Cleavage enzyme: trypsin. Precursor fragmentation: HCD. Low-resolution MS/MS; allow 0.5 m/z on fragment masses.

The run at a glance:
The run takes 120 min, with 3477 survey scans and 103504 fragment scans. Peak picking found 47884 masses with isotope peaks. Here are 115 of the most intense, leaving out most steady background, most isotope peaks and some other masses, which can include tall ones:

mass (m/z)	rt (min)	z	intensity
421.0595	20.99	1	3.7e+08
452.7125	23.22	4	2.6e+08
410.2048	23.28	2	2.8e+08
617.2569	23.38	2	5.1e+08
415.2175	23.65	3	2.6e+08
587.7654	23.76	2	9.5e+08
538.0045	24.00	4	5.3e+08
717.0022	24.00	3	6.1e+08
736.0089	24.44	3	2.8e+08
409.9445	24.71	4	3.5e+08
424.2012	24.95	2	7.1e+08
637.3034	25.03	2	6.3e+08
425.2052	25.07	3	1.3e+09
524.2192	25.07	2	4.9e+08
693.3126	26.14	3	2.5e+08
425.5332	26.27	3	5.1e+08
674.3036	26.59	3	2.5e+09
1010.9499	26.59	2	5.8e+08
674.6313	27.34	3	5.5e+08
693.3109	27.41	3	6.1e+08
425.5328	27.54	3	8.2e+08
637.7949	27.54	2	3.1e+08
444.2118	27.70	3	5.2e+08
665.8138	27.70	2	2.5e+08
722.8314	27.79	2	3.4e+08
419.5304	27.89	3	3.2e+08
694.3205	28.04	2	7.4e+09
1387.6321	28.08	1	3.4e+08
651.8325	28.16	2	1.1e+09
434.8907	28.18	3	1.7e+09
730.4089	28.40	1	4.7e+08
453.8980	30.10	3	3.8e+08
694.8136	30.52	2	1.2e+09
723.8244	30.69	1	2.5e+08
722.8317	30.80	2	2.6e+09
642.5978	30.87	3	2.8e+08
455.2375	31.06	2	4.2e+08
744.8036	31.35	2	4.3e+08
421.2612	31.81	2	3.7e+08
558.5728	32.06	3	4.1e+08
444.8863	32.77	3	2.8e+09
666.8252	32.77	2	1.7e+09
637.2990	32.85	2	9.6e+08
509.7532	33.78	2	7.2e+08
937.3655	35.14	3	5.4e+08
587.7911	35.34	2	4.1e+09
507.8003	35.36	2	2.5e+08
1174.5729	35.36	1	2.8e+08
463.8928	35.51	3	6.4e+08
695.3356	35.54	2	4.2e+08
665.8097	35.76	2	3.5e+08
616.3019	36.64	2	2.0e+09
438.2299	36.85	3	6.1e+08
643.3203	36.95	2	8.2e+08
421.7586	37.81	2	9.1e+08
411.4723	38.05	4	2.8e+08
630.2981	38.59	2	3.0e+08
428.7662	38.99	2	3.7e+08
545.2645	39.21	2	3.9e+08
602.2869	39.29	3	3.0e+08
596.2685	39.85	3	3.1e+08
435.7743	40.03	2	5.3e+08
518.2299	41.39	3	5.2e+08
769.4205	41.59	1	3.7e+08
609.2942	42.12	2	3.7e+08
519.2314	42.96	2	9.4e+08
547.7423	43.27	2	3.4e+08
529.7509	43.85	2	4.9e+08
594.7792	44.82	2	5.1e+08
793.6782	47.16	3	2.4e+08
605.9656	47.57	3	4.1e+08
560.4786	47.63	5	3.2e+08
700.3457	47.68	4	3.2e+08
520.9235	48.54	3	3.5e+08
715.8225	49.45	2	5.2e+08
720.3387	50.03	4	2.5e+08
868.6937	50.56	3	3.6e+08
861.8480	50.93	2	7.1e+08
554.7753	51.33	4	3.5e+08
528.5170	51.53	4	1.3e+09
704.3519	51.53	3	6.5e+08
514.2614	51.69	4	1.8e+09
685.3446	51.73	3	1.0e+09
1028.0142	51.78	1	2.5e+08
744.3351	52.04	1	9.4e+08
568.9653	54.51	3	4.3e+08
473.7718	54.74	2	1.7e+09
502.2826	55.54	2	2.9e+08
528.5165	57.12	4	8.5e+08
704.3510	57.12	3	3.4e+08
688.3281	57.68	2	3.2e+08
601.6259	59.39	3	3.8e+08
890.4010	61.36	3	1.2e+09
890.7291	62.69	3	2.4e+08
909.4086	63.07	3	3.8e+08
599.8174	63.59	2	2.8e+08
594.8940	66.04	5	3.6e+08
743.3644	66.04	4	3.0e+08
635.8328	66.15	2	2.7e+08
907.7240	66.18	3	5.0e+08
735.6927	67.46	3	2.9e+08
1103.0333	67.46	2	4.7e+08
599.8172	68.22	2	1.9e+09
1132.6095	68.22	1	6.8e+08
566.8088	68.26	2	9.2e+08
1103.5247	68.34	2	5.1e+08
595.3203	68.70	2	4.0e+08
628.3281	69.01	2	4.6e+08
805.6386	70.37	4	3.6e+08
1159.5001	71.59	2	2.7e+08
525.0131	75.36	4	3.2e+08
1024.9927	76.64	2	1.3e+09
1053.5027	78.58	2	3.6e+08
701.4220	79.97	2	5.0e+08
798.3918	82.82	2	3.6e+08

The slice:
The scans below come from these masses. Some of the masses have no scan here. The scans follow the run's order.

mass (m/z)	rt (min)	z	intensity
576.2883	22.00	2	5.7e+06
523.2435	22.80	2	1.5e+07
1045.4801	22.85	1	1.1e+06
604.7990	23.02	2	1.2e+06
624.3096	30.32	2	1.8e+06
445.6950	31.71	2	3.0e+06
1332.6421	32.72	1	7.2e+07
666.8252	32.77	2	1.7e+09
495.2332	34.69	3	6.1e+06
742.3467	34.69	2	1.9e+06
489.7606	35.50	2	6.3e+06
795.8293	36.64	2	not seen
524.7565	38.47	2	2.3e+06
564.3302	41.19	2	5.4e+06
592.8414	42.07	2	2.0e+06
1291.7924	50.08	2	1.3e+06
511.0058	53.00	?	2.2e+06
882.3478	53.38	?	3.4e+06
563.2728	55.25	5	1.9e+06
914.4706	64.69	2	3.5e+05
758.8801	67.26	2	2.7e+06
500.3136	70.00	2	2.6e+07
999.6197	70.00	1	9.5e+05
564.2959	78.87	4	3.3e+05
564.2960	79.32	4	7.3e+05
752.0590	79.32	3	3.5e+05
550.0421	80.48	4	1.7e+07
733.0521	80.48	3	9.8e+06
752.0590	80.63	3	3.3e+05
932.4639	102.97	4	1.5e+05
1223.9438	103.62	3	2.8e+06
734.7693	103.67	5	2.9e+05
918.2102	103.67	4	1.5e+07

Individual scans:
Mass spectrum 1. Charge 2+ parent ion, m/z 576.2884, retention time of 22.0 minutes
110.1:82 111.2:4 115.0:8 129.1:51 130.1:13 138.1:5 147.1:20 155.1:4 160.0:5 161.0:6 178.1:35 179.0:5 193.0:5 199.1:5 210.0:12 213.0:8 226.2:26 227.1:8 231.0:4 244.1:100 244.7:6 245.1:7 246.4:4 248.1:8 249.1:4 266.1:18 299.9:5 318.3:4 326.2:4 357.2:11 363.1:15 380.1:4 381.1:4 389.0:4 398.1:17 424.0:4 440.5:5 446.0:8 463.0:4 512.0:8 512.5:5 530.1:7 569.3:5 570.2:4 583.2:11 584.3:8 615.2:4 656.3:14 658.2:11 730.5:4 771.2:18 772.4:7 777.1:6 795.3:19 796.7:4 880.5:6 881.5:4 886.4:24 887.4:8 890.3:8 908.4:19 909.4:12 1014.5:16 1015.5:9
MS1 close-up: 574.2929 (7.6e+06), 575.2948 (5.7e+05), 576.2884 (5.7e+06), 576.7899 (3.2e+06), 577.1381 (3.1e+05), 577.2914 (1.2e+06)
Match: HKDDSPDLPK
Probability correct: 0.99
Identified fragments:
y(1)	147.1
y(2)	244.1
y(3)	357.2
y(5)	569.3
y(6)	656.3
y(7)	771.2
y(8)	886.4
y(9)	1014.5
b(2)	266.1
b(3)	381.1
b(5)	583.2
b(7)	795.3
b(8)	908.4
y(1)-H2O	129.1
y(2)-H2O	226.2
b(2)-H2O	248.1
b(3)-H2O	363.1
a(8)	880.5
y(7) isotope	772.4
y(8) isotope	887.4
b(8) isotope	909.4
y(9) isotope	1015.5

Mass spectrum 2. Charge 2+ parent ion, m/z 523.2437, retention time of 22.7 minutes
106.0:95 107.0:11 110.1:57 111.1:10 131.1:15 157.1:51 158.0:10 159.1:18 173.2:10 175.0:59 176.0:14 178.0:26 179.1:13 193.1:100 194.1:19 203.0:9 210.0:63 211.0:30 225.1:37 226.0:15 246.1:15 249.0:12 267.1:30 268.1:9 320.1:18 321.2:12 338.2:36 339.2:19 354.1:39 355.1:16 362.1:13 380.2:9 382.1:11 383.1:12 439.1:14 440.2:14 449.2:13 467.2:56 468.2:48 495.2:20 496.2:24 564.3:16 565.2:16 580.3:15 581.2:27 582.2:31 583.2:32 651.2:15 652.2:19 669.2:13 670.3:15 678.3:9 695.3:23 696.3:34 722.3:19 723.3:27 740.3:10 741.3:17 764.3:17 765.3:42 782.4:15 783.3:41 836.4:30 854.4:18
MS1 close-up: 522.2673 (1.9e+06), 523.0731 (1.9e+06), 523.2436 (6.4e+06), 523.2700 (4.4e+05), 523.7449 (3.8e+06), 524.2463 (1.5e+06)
Match: ISHELDSASS
Probability correct: 0.99
Identified fragments:
y(1)	106.0
y(2)	193.1
b(3)	338.2
b(4)	467.2
b(5)	580.3
b(6)	695.3
b(7)	782.4
y(3)-H2O	246.1
b(3)-H2O	320.1
b(4)-H2O	449.2
b(7)-H2O	764.3
a(2)	173.2
a(4)	439.1
immonium H	110.1

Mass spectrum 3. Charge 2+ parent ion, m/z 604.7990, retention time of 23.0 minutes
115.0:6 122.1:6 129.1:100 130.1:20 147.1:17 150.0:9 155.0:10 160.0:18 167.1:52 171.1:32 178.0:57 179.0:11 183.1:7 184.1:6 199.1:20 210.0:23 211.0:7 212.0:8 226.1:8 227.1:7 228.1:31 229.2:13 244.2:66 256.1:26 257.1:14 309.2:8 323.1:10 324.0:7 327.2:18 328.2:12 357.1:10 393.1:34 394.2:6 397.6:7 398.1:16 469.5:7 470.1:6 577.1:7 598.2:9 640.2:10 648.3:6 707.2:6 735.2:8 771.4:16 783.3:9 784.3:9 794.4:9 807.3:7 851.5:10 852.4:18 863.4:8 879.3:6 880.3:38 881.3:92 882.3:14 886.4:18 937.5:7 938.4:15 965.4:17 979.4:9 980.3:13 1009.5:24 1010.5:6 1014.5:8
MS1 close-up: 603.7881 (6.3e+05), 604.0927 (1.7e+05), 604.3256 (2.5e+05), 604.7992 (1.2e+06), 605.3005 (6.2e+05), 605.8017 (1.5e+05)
Match: H(cam)KDDSPDLPK
Probability correct: 0.50
Other candidates: (cam)-HKDDSPDLPK (0.40)
Identified fragments (best match):
y(1)	147.1
y(2)	244.2
y(3)	357.1
y(7)	771.4
y(8)	886.4
y(9)	1014.5
b(2)	323.1
b(5)	640.2
b(7)	852.4
b(8)	965.4
y(1)-H2O	129.1
y(2)-H2O	226.1
a(1)	167.1
a(8)	937.5

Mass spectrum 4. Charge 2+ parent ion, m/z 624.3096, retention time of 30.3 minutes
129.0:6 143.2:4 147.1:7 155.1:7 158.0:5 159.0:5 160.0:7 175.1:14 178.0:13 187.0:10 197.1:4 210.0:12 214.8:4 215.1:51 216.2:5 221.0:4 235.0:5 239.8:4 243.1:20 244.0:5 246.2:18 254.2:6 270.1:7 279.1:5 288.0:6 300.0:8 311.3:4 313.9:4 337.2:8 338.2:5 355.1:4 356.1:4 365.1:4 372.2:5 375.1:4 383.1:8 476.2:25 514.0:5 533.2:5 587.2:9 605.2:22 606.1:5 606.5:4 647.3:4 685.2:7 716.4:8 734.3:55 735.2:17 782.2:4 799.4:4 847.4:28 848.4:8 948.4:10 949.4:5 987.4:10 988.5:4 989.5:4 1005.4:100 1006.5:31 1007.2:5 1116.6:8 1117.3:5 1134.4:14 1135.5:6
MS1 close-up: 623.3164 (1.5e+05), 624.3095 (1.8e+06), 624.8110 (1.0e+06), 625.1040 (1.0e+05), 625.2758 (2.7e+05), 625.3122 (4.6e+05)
Match: LEGTLEETEAR
Probability correct: 0.99
Identified fragments:
y(1)	175.1
y(2)	246.2
y(3)	375.1
y(4)	476.2
y(5)	605.2
y(6)	734.3
y(7)	847.4
y(8)	948.4
y(9)	1005.4
y(10)	1134.4
b(2)	243.1
b(3)	300.0
y(1)-NH3	158.0
y(5)-H2O	587.2
y(9)-H2O	987.4
b(4)-H2O	383.1
a(2)	215.1
y(5) isotope	606.1
y(6) isotope	735.2
y(7) isotope	848.4
y(8) isotope	949.4
y(9) isotope	1006.5
y(10) isotope	1135.5

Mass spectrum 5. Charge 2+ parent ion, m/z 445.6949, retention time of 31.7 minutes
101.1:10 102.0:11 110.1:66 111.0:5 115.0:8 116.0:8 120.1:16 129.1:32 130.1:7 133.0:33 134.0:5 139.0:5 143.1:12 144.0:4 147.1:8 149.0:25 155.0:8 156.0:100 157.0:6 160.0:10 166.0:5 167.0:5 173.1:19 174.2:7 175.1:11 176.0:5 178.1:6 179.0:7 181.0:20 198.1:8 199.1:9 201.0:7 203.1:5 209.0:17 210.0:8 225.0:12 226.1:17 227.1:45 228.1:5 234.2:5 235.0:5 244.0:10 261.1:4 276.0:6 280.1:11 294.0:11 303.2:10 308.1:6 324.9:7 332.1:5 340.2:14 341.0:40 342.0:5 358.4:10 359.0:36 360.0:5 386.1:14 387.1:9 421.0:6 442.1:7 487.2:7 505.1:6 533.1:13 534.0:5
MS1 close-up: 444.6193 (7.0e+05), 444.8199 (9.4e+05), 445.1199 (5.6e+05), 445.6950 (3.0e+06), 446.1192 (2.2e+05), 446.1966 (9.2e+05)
Match: QDC(cam)FLAH
Probability correct: 0.99
Identified fragments:
y(1)	156.0
y(2)	227.1
y(3)	340.2
y(4)	487.2
b(2)	244.0
y(2)-H2O	209.0
b(2)-H2O	226.1
b(3)-H2O	386.1
b(4)-H2O	533.1
a(1)	101.1
immonium H	110.1
immonium F	120.1

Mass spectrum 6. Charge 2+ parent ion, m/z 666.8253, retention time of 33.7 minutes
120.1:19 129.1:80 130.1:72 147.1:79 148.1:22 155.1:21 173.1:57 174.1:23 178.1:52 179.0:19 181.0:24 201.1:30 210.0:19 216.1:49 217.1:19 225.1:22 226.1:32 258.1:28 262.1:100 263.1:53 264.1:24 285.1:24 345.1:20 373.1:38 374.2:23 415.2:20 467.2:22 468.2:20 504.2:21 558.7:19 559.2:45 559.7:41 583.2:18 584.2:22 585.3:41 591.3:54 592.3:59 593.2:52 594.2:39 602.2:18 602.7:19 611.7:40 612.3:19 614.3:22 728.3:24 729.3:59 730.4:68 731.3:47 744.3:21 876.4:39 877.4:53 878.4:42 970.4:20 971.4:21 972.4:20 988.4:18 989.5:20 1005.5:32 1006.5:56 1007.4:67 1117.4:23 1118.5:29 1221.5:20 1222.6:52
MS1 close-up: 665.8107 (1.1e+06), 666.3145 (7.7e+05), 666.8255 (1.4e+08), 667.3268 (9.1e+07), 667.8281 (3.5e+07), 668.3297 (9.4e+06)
Match: ESKTREYYEK
Probability correct: 0.85
Other candidates: LSQEFHSLEDK (0.05)
Identified fragments (best match):
y(1)	147.1
y(7)	988.4
y(8)++	559.2
b(3)	345.1
y(1)-H2O	129.1
y(2)-H2O	258.1
y(7)-H2O	970.4
y(7)-NH3	971.4
b(5)-H2O or y(4)-H2O	584.2
y(4) or b(5)	602.2

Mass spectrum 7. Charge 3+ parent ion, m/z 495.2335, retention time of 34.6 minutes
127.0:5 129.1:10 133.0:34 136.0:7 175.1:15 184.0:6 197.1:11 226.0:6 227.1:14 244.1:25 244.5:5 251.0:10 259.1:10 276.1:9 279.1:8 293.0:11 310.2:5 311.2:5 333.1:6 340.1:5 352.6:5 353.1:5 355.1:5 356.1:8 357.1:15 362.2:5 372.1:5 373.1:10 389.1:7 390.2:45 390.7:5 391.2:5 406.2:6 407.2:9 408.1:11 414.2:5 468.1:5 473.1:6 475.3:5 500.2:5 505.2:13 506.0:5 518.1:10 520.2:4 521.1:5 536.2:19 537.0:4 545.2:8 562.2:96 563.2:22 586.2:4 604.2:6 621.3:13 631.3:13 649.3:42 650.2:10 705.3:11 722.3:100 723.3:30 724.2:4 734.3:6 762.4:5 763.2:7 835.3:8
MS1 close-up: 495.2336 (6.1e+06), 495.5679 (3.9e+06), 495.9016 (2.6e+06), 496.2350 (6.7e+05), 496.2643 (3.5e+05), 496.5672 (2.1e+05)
Match: KDYELLC(cam)GDNTR
Probability correct: 0.85
Identified fragments:
y(1)	175.1
y(2)	276.1
y(3)	390.2
y(4)	505.2
y(5)	562.2
y(6)	722.3
y(7)	835.3
b(2)	244.1
b(3)	407.2
b(4)	536.2
b(5)	649.3
b(6)	762.4
y(2)-NH3	259.1
y(5)-NH3	545.2
b(2)-NH3	227.1
b(4)-H2O	518.1
b(5)-H2O	631.3
immonium Y	136.0
y(4) isotope	506.0
b(4) isotope	537.0
y(5) isotope	563.2
b(5) isotope	650.2
y(6) isotope	723.3

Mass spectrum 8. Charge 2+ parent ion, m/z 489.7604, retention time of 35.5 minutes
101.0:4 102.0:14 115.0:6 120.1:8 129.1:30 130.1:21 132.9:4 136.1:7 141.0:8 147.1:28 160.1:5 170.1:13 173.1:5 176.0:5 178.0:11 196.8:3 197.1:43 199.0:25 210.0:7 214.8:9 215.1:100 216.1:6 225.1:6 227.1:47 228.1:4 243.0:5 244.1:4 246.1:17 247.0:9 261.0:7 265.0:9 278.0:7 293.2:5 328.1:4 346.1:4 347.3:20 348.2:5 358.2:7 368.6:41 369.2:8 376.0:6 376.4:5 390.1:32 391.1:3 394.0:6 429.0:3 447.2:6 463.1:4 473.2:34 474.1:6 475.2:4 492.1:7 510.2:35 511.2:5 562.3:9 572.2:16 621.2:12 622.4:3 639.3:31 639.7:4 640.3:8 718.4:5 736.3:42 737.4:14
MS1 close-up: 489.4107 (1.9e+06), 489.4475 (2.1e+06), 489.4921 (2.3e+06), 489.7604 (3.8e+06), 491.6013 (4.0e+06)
Match: ELPEYTVK
Probability correct: 0.95
Identified fragments:
y(1)	147.1
y(2)	246.1
y(3)	347.3
y(4)	510.2
y(5)	639.3
y(6)	736.3
y(6)++	368.6
b(2)	243.0
y(1)-H2O	129.1
y(5)-H2O	621.2
y(6)-H2O	718.4
b(2)-H2O	225.1
a(1)	102.0
a(2)	215.1
immonium Y	136.1
y(4) isotope	511.2
y(6) isotope	737.4

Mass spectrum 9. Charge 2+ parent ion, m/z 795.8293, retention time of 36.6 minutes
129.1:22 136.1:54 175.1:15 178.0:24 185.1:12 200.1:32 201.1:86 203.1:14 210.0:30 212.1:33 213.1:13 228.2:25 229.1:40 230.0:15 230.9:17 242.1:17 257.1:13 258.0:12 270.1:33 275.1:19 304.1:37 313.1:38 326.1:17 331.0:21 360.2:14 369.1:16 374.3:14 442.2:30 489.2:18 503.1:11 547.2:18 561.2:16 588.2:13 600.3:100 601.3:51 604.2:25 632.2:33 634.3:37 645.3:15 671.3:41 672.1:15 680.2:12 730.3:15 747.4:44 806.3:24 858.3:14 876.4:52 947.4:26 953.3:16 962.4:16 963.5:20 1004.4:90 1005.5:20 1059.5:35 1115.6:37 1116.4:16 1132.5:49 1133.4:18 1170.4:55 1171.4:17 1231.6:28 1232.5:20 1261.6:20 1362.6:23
Match: GTYVGC(cam)FSDDGQER
Probability correct: 0.90
Identified fragments:
y(1)	175.1
y(2)	304.1
y(4)	489.2
y(5)	604.2
y(7)	806.3
y(8)	953.3
y(10)	1170.4
immonium Y	136.1
y(10) isotope	1171.4

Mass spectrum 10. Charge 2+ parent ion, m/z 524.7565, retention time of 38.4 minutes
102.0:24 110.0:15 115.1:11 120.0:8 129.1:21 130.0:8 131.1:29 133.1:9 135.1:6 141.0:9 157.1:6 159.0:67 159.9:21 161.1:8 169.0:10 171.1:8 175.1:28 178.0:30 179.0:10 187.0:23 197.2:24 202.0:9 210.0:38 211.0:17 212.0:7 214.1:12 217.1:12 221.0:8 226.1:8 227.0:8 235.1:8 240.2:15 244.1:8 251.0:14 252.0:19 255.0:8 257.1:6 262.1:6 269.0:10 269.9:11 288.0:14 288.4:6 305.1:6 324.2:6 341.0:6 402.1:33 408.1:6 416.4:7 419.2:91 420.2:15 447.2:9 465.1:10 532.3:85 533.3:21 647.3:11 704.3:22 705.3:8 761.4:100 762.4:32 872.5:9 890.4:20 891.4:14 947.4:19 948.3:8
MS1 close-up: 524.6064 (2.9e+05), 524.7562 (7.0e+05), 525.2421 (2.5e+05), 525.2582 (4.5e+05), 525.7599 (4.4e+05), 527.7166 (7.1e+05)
Match: TGEGGDIPFR
Probability correct: 0.99
Identified fragments:
y(1)	175.1
y(3)	419.2
y(4)	532.3
y(5)	647.3
y(5)++	324.2
y(6)	704.3
y(7)	761.4
y(8)	890.4
y(9)	947.4
b(2)	159.0
b(3)	288.0
b(5)	402.1
y(1)-H2O	157.1
y(2)-NH3	305.1
b(2)-H2O	141.0
a(2)	131.1
immonium F	120.0
y(3) isotope	420.2
y(4) isotope	533.3
y(6) isotope	705.3
y(7) isotope	762.4
y(8) isotope	891.4
y(9) isotope	948.3

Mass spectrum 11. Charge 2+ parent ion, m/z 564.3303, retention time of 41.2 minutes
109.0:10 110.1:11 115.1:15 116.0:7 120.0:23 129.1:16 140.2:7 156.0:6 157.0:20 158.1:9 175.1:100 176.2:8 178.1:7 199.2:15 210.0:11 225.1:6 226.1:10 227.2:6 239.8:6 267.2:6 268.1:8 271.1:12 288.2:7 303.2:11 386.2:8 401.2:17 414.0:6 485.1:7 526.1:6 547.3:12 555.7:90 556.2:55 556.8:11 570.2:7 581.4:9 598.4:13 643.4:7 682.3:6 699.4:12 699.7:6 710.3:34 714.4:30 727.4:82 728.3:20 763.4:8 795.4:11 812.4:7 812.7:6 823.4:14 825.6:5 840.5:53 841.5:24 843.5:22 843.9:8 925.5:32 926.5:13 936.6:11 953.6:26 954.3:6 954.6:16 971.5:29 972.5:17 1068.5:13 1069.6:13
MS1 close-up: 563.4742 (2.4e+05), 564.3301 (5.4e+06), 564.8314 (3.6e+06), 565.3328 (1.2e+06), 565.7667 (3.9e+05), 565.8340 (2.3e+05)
Match: RQEALELIR
Probability correct: 0.99
Identified fragments:
y(1)	175.1
y(2)	288.2
y(3)	401.2
y(5)	643.4
y(6)	714.4
y(7)	843.5
y(8)	971.5
b(5)	598.4
b(6)	727.4
b(7)	840.5
b(8)	953.6
y(1)-H2O	157.0
y(2)-NH3	271.1
y(7)-H2O	825.6
b(2)-H2O	267.2
b(2)-NH3	268.1
b(5)-NH3	581.4
b(6)-NH3	710.3
b(7)-NH3	823.4
b(8)-NH3	936.6
a(1)	129.1
a(3)	386.2
a(6)	699.4
a(7)	812.4
precursor-H2O++	555.7
precursor-NH3++	556.2
b(6) isotope	728.3
b(7) isotope	841.5
y(8) isotope	972.5

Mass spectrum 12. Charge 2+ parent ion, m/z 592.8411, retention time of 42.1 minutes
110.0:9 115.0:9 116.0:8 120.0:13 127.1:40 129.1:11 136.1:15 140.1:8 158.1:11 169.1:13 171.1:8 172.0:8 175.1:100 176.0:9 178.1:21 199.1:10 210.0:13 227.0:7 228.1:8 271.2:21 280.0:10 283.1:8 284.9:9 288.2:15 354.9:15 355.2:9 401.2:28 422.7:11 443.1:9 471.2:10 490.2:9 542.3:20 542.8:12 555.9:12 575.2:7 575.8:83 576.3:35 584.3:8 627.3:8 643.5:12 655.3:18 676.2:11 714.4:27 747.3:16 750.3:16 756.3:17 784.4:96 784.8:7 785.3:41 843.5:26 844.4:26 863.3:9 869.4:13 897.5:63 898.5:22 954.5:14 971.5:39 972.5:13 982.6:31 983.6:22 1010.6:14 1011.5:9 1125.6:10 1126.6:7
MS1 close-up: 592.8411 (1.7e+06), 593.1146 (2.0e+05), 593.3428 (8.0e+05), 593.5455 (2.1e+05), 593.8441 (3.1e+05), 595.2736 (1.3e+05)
Compared with scan 11, this peptide measures about 57.02 Da heavier. Shared peaks include that scan's y(1), y(2), y(3), y(5), y(6), y(7) and y(8). Moved by the same mass: scan 11's b(5) to 655.3, b(6) to 784.4, b(7) to 897.5, b(8) to 1010.6.
Match: (cam)-RQEALELIR
Probability correct: 0.65
Other candidates: RQE(cam)ALELIR (0.05)
Identified fragments (best match):
y(1)	175.1
y(2)	288.2
y(3)	401.2
y(5)	643.5
y(6)	714.4
y(7)	843.5
y(8)	971.5
b(3)	471.2
b(4)	542.3
b(5)	655.3
b(6)	784.4
b(7)	897.5
b(8)	1010.6
y(1)-NH3	158.1
y(8)-NH3	954.5
a(3)	443.1
a(5)	627.3
a(7)	869.4
a(8)	982.6
b(7) isotope	898.5
y(8) isotope	972.5
b(8) isotope	1011.5

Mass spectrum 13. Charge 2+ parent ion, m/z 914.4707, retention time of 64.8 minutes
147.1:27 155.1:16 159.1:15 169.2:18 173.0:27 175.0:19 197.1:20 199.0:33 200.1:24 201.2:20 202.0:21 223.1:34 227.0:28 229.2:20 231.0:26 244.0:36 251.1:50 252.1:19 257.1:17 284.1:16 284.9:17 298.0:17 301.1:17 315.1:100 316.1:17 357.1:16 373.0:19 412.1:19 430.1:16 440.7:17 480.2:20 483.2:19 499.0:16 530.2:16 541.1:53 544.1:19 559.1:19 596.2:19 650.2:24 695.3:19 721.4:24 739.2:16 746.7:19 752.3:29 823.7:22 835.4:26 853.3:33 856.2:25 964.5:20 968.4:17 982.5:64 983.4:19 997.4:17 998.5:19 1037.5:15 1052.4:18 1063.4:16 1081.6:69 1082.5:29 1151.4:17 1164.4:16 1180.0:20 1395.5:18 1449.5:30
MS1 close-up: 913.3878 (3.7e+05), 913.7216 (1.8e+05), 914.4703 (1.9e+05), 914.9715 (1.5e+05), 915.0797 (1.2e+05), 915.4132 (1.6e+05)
Match: HLALSTETEVSTAQDIL
Probability correct: 0.70
Identified fragments:
y(5)	559.1
b(2)	251.1
b(7)	752.3
b(8)	853.3
b(9)	982.5
b(10)	1081.6
y(2)-H2O	227.0
b(8)-H2O	835.4
b(9)-H2O	964.5
b(10)-H2O	1063.4
a(2)	223.1
b(10)++ or y(5)-H2O	541.1
b(9) isotope	983.4
b(10) isotope	1082.5

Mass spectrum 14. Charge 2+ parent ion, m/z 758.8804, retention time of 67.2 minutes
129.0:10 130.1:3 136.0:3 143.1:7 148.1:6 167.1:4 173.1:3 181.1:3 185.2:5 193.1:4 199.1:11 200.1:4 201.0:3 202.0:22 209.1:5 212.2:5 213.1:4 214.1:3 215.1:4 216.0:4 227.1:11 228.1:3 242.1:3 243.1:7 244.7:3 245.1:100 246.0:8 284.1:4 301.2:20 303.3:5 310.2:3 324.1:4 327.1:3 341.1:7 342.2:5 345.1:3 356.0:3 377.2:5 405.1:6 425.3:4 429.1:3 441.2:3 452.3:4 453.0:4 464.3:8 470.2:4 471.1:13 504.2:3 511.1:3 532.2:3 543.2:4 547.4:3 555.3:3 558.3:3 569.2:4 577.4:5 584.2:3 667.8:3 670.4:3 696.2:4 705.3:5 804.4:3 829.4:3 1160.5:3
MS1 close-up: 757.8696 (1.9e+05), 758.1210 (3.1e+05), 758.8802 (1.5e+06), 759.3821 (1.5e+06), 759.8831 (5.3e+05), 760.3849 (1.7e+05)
Match: SNVYLQVLEPEPE
Probability correct: 0.99
Identified fragments:
y(1)	148.1
y(2)	245.1
y(4)	471.1
b(2)	202.0
b(3)	301.2
b(4)	464.3
b(5)	577.4
b(6)	705.3
b(7)	804.4
y(2)-H2O	227.1
y(3)-H2O	356.0
b(2)-NH3	185.2
b(3)-NH3	284.1
immonium Y	136.0

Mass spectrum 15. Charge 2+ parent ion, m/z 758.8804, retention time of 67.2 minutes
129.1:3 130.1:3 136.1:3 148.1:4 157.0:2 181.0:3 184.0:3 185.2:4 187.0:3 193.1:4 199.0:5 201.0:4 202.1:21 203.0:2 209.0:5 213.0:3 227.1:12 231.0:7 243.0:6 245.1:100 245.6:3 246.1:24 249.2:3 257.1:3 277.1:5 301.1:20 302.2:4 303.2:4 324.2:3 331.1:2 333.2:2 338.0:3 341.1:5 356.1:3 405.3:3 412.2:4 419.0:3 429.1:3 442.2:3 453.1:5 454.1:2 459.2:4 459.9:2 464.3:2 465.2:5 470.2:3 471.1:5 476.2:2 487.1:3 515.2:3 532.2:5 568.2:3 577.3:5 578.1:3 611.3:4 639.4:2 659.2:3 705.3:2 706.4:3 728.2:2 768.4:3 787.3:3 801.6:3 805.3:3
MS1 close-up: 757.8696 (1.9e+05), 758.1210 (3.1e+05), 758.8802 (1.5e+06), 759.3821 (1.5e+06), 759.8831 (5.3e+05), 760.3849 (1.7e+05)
The same precursor as scan 14 and at about the same time. Shared peaks include that scan's b(2), b(3), b(5), b(6), y(1), y(2) and y(4).
Match: SNVYLQVLEPEPE
Probability correct: 0.99
Identified fragments:
y(1)	148.1
y(2)	245.1
y(4)	471.1
b(2)	202.1
b(3)	301.1
b(5)	577.3
b(6)	705.3
y(2)-H2O	227.1
b(2)-H2O	184.0
b(7)-NH3	787.3
immonium Y	136.1

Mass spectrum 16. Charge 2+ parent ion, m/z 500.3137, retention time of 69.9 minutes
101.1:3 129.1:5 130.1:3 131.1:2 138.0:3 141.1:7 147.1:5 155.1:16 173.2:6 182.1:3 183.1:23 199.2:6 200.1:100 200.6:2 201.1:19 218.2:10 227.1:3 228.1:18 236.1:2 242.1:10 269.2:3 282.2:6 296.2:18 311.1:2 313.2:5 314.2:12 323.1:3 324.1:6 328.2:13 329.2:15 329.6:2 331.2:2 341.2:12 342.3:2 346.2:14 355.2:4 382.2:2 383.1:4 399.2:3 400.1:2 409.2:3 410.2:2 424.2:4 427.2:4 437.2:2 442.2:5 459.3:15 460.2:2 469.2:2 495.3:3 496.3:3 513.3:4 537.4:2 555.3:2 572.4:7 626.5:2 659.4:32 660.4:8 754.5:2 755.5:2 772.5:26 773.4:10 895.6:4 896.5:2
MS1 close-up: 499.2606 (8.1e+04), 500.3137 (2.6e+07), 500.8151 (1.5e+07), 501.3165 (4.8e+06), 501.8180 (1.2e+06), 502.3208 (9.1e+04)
Match: NLLSLLQAK
Probability correct: 0.99
Identified fragments:
y(1)	147.1
y(2)	218.2
y(3)	346.2
y(4)	459.3
y(5)	572.4
y(6)	659.4
y(7)	772.5
b(2)	228.1
b(3)	341.2
y(1)-H2O	129.1
y(3)-H2O	328.2
y(3)-NH3	329.2
y(4)-NH3	442.2
y(5)-NH3	555.3
b(3)-H2O	323.1
b(3)-NH3	324.1
a(2)	200.1
a(3)	313.2
a(5)	513.3
a(6)	626.5
y(4) isotope	460.2
y(6) isotope	660.4
y(7) isotope	773.4

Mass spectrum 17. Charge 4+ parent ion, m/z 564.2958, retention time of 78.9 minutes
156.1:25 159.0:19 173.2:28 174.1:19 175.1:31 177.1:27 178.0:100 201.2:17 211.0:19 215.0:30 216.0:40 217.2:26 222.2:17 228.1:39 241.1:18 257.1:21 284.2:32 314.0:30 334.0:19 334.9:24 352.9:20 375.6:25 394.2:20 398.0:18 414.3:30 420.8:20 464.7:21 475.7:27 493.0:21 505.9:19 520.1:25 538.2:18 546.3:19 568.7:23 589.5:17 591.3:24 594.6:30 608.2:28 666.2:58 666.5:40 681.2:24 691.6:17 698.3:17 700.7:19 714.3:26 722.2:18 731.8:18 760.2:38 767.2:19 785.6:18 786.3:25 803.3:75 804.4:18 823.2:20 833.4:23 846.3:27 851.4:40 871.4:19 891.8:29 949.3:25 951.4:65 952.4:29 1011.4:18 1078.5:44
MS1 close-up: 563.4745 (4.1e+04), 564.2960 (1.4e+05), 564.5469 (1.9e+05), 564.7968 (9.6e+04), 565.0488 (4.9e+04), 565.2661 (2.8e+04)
Match: (cam)-LEDHLEGIINIFHQYSIR
Probability correct: 0.30
Other candidates: LEDHLE(cam)GIINIFHQYSIR (0.20); LEDH(cam)LEGIINIFHQYSIR (0.15)
Identified fragments (best match):
y(1)	175.1
y(4)	538.2
y(5)	666.2
y(6)	803.3
y(9)++	589.5
b(7)	851.4
b(7)-H2O	833.4
y(6) isotope	804.4

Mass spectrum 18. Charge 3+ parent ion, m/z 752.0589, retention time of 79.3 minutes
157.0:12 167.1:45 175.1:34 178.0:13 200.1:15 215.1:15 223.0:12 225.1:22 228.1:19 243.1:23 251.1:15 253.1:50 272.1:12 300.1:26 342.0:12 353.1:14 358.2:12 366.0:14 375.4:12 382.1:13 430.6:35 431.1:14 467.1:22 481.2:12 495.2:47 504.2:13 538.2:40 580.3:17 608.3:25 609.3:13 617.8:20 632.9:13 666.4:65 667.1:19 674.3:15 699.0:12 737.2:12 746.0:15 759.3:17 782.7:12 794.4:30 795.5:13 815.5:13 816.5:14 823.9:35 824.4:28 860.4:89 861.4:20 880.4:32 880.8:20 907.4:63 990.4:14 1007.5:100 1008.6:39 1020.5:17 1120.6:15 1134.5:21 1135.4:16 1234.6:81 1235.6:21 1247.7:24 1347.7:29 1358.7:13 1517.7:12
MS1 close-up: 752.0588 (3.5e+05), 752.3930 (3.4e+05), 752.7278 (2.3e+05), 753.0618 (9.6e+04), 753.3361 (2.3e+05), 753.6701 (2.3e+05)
Match: LEDHLEGIINIFH(cam)QYSIR
Probability correct: 0.90
Identified fragments:
y(1)	175.1
y(4)	538.2
y(5)	666.4
y(6)	860.4
y(6)++	430.6
y(7)	1007.5
y(7)++	504.2
y(8)	1120.6
y(9)	1234.6
y(9)++	617.8
y(10)	1347.7
y(10)++	674.3
y(12)	1517.7
y(12)++	759.3
y(13)++	823.9
y(14)++	880.4
b(2)	243.1
b(3)	358.2
b(4)	495.2
b(5)	608.3
b(6)	737.2
b(7)	794.4
b(8)	907.4
b(9)	1020.5
b(10)	1134.5
b(11)	1247.7
y(1)-H2O	157.0
y(7)-NH3	990.4
b(2)-H2O	225.1
a(2)	215.1
a(5)	580.3
b(5) isotope	609.3
b(7) isotope	795.5
y(6) isotope	861.4
y(7) isotope	1008.6
b(10) isotope	1135.4
y(9) isotope	1235.6

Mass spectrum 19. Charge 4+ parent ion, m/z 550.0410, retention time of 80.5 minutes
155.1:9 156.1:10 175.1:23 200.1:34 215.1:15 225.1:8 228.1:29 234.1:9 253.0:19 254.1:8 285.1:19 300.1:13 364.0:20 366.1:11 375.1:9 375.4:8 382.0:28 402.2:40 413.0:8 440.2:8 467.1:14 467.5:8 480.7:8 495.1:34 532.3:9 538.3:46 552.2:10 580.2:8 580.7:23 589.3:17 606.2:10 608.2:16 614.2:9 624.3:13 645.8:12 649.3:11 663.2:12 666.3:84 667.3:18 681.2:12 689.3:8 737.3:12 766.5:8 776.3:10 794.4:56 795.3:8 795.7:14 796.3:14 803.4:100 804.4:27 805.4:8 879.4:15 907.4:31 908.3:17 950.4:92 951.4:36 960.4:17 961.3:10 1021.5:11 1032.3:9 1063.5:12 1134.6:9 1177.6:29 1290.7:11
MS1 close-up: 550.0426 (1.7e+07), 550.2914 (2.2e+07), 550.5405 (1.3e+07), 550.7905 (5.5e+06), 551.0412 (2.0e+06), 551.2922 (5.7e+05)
Relative to scan 18, this peptide measures about 57.02 Da lighter. The peaks in common include that scan's b(4), b(6), b(7), b(8), b(10), y(1), y(4) and y(5). Shifted by that mass, divided by the ion's charge: that scan's y(6) to 803.4, y(6)++ to 402.2, y(7) to 950.4, y(8) to 1063.5, y(9) to 1177.6.
Match: LEDHLEGIINIFHQYSIR
Probability correct: 0.99
Identified fragments:
y(1)	175.1
y(3)	375.1
y(4)	538.3
y(5)	666.3
y(6)	803.4
y(6)++	402.2
y(7)	950.4
y(8)	1063.5
y(8)++	532.3
y(9)	1177.6
y(9)++	589.3
y(10)	1290.7
y(10)++	645.8
y(13)++	795.7
y(15)+++	614.2
b(4)	495.1
b(6)	737.3
b(7)	794.4
b(8)	907.4
b(10)	1134.6
b(11)++	624.3
b(13)++	766.5
y(5)-NH3	649.3
b(2)-H2O	225.1
b(7)-H2O	776.3
a(2)	215.1
a(8)	879.4
y(5) isotope	667.3
b(7) isotope	795.3
y(6) isotope	804.4
b(8) isotope	908.3
y(7) isotope	951.4

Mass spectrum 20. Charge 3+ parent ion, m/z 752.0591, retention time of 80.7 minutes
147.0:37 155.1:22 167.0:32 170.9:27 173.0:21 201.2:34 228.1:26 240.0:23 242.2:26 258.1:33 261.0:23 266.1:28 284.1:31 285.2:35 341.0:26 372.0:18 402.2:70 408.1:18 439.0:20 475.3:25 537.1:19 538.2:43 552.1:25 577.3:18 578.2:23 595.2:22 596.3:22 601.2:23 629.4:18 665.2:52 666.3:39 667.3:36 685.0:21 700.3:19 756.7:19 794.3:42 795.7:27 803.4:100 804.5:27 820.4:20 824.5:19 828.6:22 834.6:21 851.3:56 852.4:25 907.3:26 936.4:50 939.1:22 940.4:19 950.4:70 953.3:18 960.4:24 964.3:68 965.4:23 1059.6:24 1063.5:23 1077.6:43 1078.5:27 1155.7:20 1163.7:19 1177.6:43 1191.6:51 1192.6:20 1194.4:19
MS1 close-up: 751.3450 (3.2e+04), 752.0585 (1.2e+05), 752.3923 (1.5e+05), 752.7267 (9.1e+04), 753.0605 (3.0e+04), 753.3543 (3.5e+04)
Match: LEDH(cam)LEGIINIFHQYSIR
Probability correct: 0.40
Other candidates: (cam)-LEDHLEGIINIFHQYSIR (0.30); LE(cam)DHLEGIINIFHQYSIR (0.10); LED(cam)HLEGIINIFHQYSIR (0.05)
Identified fragments (best match):
y(4)	538.2
y(5)	666.3
y(6)	803.4
y(6)++	402.2
y(7)	950.4
y(8)	1063.5
y(9)	1177.6
y(13)++	795.7
b(4)	552.1
b(5)	665.2
b(6)	794.3
b(7)	851.3
b(8)	964.3
b(9)	1077.6
b(10)	1191.6
a(8)	936.4
y(6) isotope	804.5
b(7) isotope	852.4
b(8) isotope	965.4
b(9) isotope	1078.5
b(10) isotope	1192.6

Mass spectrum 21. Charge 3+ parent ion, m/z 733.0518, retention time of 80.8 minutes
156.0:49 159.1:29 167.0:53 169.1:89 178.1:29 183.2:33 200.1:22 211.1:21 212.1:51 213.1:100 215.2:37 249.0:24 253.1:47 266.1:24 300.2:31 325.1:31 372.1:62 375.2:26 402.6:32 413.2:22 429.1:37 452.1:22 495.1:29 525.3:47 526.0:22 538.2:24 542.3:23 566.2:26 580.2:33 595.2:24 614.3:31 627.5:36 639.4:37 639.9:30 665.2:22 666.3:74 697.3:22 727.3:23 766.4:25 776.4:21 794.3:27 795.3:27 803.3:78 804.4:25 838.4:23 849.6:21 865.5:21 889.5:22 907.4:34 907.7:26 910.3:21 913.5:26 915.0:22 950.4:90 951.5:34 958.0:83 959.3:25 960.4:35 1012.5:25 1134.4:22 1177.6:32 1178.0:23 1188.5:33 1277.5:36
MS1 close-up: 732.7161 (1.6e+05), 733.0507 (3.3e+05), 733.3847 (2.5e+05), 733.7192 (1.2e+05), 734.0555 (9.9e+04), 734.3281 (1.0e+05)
Same neutral mass as scan 19, at another charge and at about the same time. Recurring here: that scan's b(13)++, y(3), y(4), y(5), y(6), y(7), y(9) and y(15)+++.
Match: LEDHLEGIINIFHQYSIR
Probability correct: 0.99
Identified fragments:
y(3)	375.2
y(4)	538.2
y(5)	666.3
y(6)	803.3
y(7)	950.4
y(9)	1177.6
y(15)+++	614.3
b(4)	495.1
b(7)	794.3
b(8)	907.4
b(10)	1134.4
b(13)++	766.4
b(17)++	1012.5
b(7)-H2O	776.4
a(2)	215.2
precursor-H2O+++	727.3
y(6) isotope	804.4
y(7) isotope	951.5

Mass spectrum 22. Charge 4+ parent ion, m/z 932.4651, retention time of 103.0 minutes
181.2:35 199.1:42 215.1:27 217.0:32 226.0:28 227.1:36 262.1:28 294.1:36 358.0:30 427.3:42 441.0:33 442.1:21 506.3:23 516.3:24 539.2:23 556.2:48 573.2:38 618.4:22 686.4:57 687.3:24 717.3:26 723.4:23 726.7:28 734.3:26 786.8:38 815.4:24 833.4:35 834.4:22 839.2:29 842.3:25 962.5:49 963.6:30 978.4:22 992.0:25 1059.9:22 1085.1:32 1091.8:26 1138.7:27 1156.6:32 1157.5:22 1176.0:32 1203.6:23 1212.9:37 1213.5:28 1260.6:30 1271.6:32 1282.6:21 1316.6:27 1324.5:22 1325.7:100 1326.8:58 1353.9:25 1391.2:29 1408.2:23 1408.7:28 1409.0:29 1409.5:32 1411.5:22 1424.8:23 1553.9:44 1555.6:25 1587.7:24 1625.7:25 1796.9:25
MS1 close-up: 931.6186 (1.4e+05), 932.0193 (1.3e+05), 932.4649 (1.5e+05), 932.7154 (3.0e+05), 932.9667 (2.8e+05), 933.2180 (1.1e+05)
Match: DQPTIDEIFQDLDTNK(cam)DKEVSFEEFIVLVSR
Probability correct: 0.20
Other candidates: DQPTIDEIFQDLD(cam)TNKDKEVSFEEFIVLVSR (0.15); DQPTIDEIFQDLDTNKDKE(cam)VSFEEFIVLVSR (0.15); DQPTIDEIFQDLDTNKD(cam)KEVSFEEFIVLVSR (0.15)
Identified fragments (best match):
y(2)	262.1
y(3)++	181.2
y(5)	573.2
y(6)	686.4
y(7)	833.4
y(8)	962.5
y(9)	1091.8
y(11)	1325.7
y(12)	1424.8
y(13)	1553.9
y(15)	1796.9
y(16)++	992.0
y(19)++	1156.6
y(20)++	1212.9
y(23)++	1408.7
y(7)-H2O	815.4
b(2)-H2O	226.0
y(6) isotope	687.3
y(7) isotope	834.4
y(8) isotope	963.6
y(11) isotope	1326.8

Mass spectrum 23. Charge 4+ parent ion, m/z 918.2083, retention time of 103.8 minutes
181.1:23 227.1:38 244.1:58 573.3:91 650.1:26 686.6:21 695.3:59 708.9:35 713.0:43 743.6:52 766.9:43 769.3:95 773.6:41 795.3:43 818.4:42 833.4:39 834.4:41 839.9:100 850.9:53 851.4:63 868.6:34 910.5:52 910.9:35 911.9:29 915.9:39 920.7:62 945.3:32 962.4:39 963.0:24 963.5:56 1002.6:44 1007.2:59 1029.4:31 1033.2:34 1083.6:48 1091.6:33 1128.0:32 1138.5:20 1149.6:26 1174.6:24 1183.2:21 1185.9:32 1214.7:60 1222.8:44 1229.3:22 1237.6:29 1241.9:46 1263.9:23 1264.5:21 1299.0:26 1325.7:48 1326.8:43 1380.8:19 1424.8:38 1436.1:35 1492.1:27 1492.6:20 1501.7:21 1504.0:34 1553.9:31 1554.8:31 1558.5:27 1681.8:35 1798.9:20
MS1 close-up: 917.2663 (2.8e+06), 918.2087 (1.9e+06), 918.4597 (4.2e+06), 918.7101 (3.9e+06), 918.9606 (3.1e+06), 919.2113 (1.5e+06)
Match: DQPTIDEIFQDLDTNKDKEVSFEEFIVLVSR
Probability correct: 0.99
Identified fragments:
y(3)++	181.1
y(5)	573.3
y(6)	686.6
y(7)	833.4
y(8)	962.4
y(9)	1091.6
y(11)	1325.7
y(12)	1424.8
y(12)++	713.0
y(13)	1553.9
y(14)	1681.8
y(16)++	963.0
y(19)++	1128.0
y(21)++	1241.9
y(24)++	1436.1
y(26)++	1558.5
y(30)+++	1185.9
b(2)	244.1
b(25)++	1492.6
y(11) isotope	1326.8
y(13) isotope	1554.8

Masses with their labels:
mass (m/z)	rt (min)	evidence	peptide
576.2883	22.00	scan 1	HKDDSPDLPK
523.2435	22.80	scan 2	ISHELDSASS
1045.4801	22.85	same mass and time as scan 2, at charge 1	ISHELDSASS
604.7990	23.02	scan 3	H(cam)KDDSPDLPK (site uncertain)
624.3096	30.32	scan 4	LEGTLEETEAR
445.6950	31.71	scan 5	QDC(cam)FLAH
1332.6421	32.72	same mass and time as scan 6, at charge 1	ESKTREYYEK
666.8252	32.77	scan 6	ESKTREYYEK
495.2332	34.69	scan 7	KDYELLC(cam)GDNTR
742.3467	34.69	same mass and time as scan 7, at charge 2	KDYELLC(cam)GDNTR
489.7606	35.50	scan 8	ELPEYTVK
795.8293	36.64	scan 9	GTYVGC(cam)FSDDGQER
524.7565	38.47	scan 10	TGEGGDIPFR
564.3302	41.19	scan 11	RQEALELIR
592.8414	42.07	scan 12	(cam)-RQEALELIR (uncertain)
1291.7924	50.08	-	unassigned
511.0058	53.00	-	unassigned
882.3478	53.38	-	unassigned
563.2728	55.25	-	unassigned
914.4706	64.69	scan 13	HLALSTETEVSTAQDIL (uncertain)
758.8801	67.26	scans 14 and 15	SNVYLQVLEPEPE
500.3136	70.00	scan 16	NLLSLLQAK
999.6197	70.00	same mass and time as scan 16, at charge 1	NLLSLLQAK
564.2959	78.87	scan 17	(cam)-LEDHLEGIINIFHQYSIR (only a guess)
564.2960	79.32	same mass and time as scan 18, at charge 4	LEDHLEGIINIFH(cam)QYSIR
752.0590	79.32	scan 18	LEDHLEGIINIFH(cam)QYSIR
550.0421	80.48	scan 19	LEDHLEGIINIFHQYSIR
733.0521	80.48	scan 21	LEDHLEGIINIFHQYSIR
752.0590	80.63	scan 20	LEDH(cam)LEGIINIFHQYSIR (site uncertain)
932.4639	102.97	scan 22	DQPTIDEIFQDLDTNK(cam)DKEVSFEEFIVLVSR (only a guess)
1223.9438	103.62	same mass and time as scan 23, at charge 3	DQPTIDEIFQDLDTNKDKEVSFEEFIVLVSR
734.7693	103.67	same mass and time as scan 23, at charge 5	DQPTIDEIFQDLDTNKDKEVSFEEFIVLVSR
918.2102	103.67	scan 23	DQPTIDEIFQDLDTNKDKEVSFEEFIVLVSR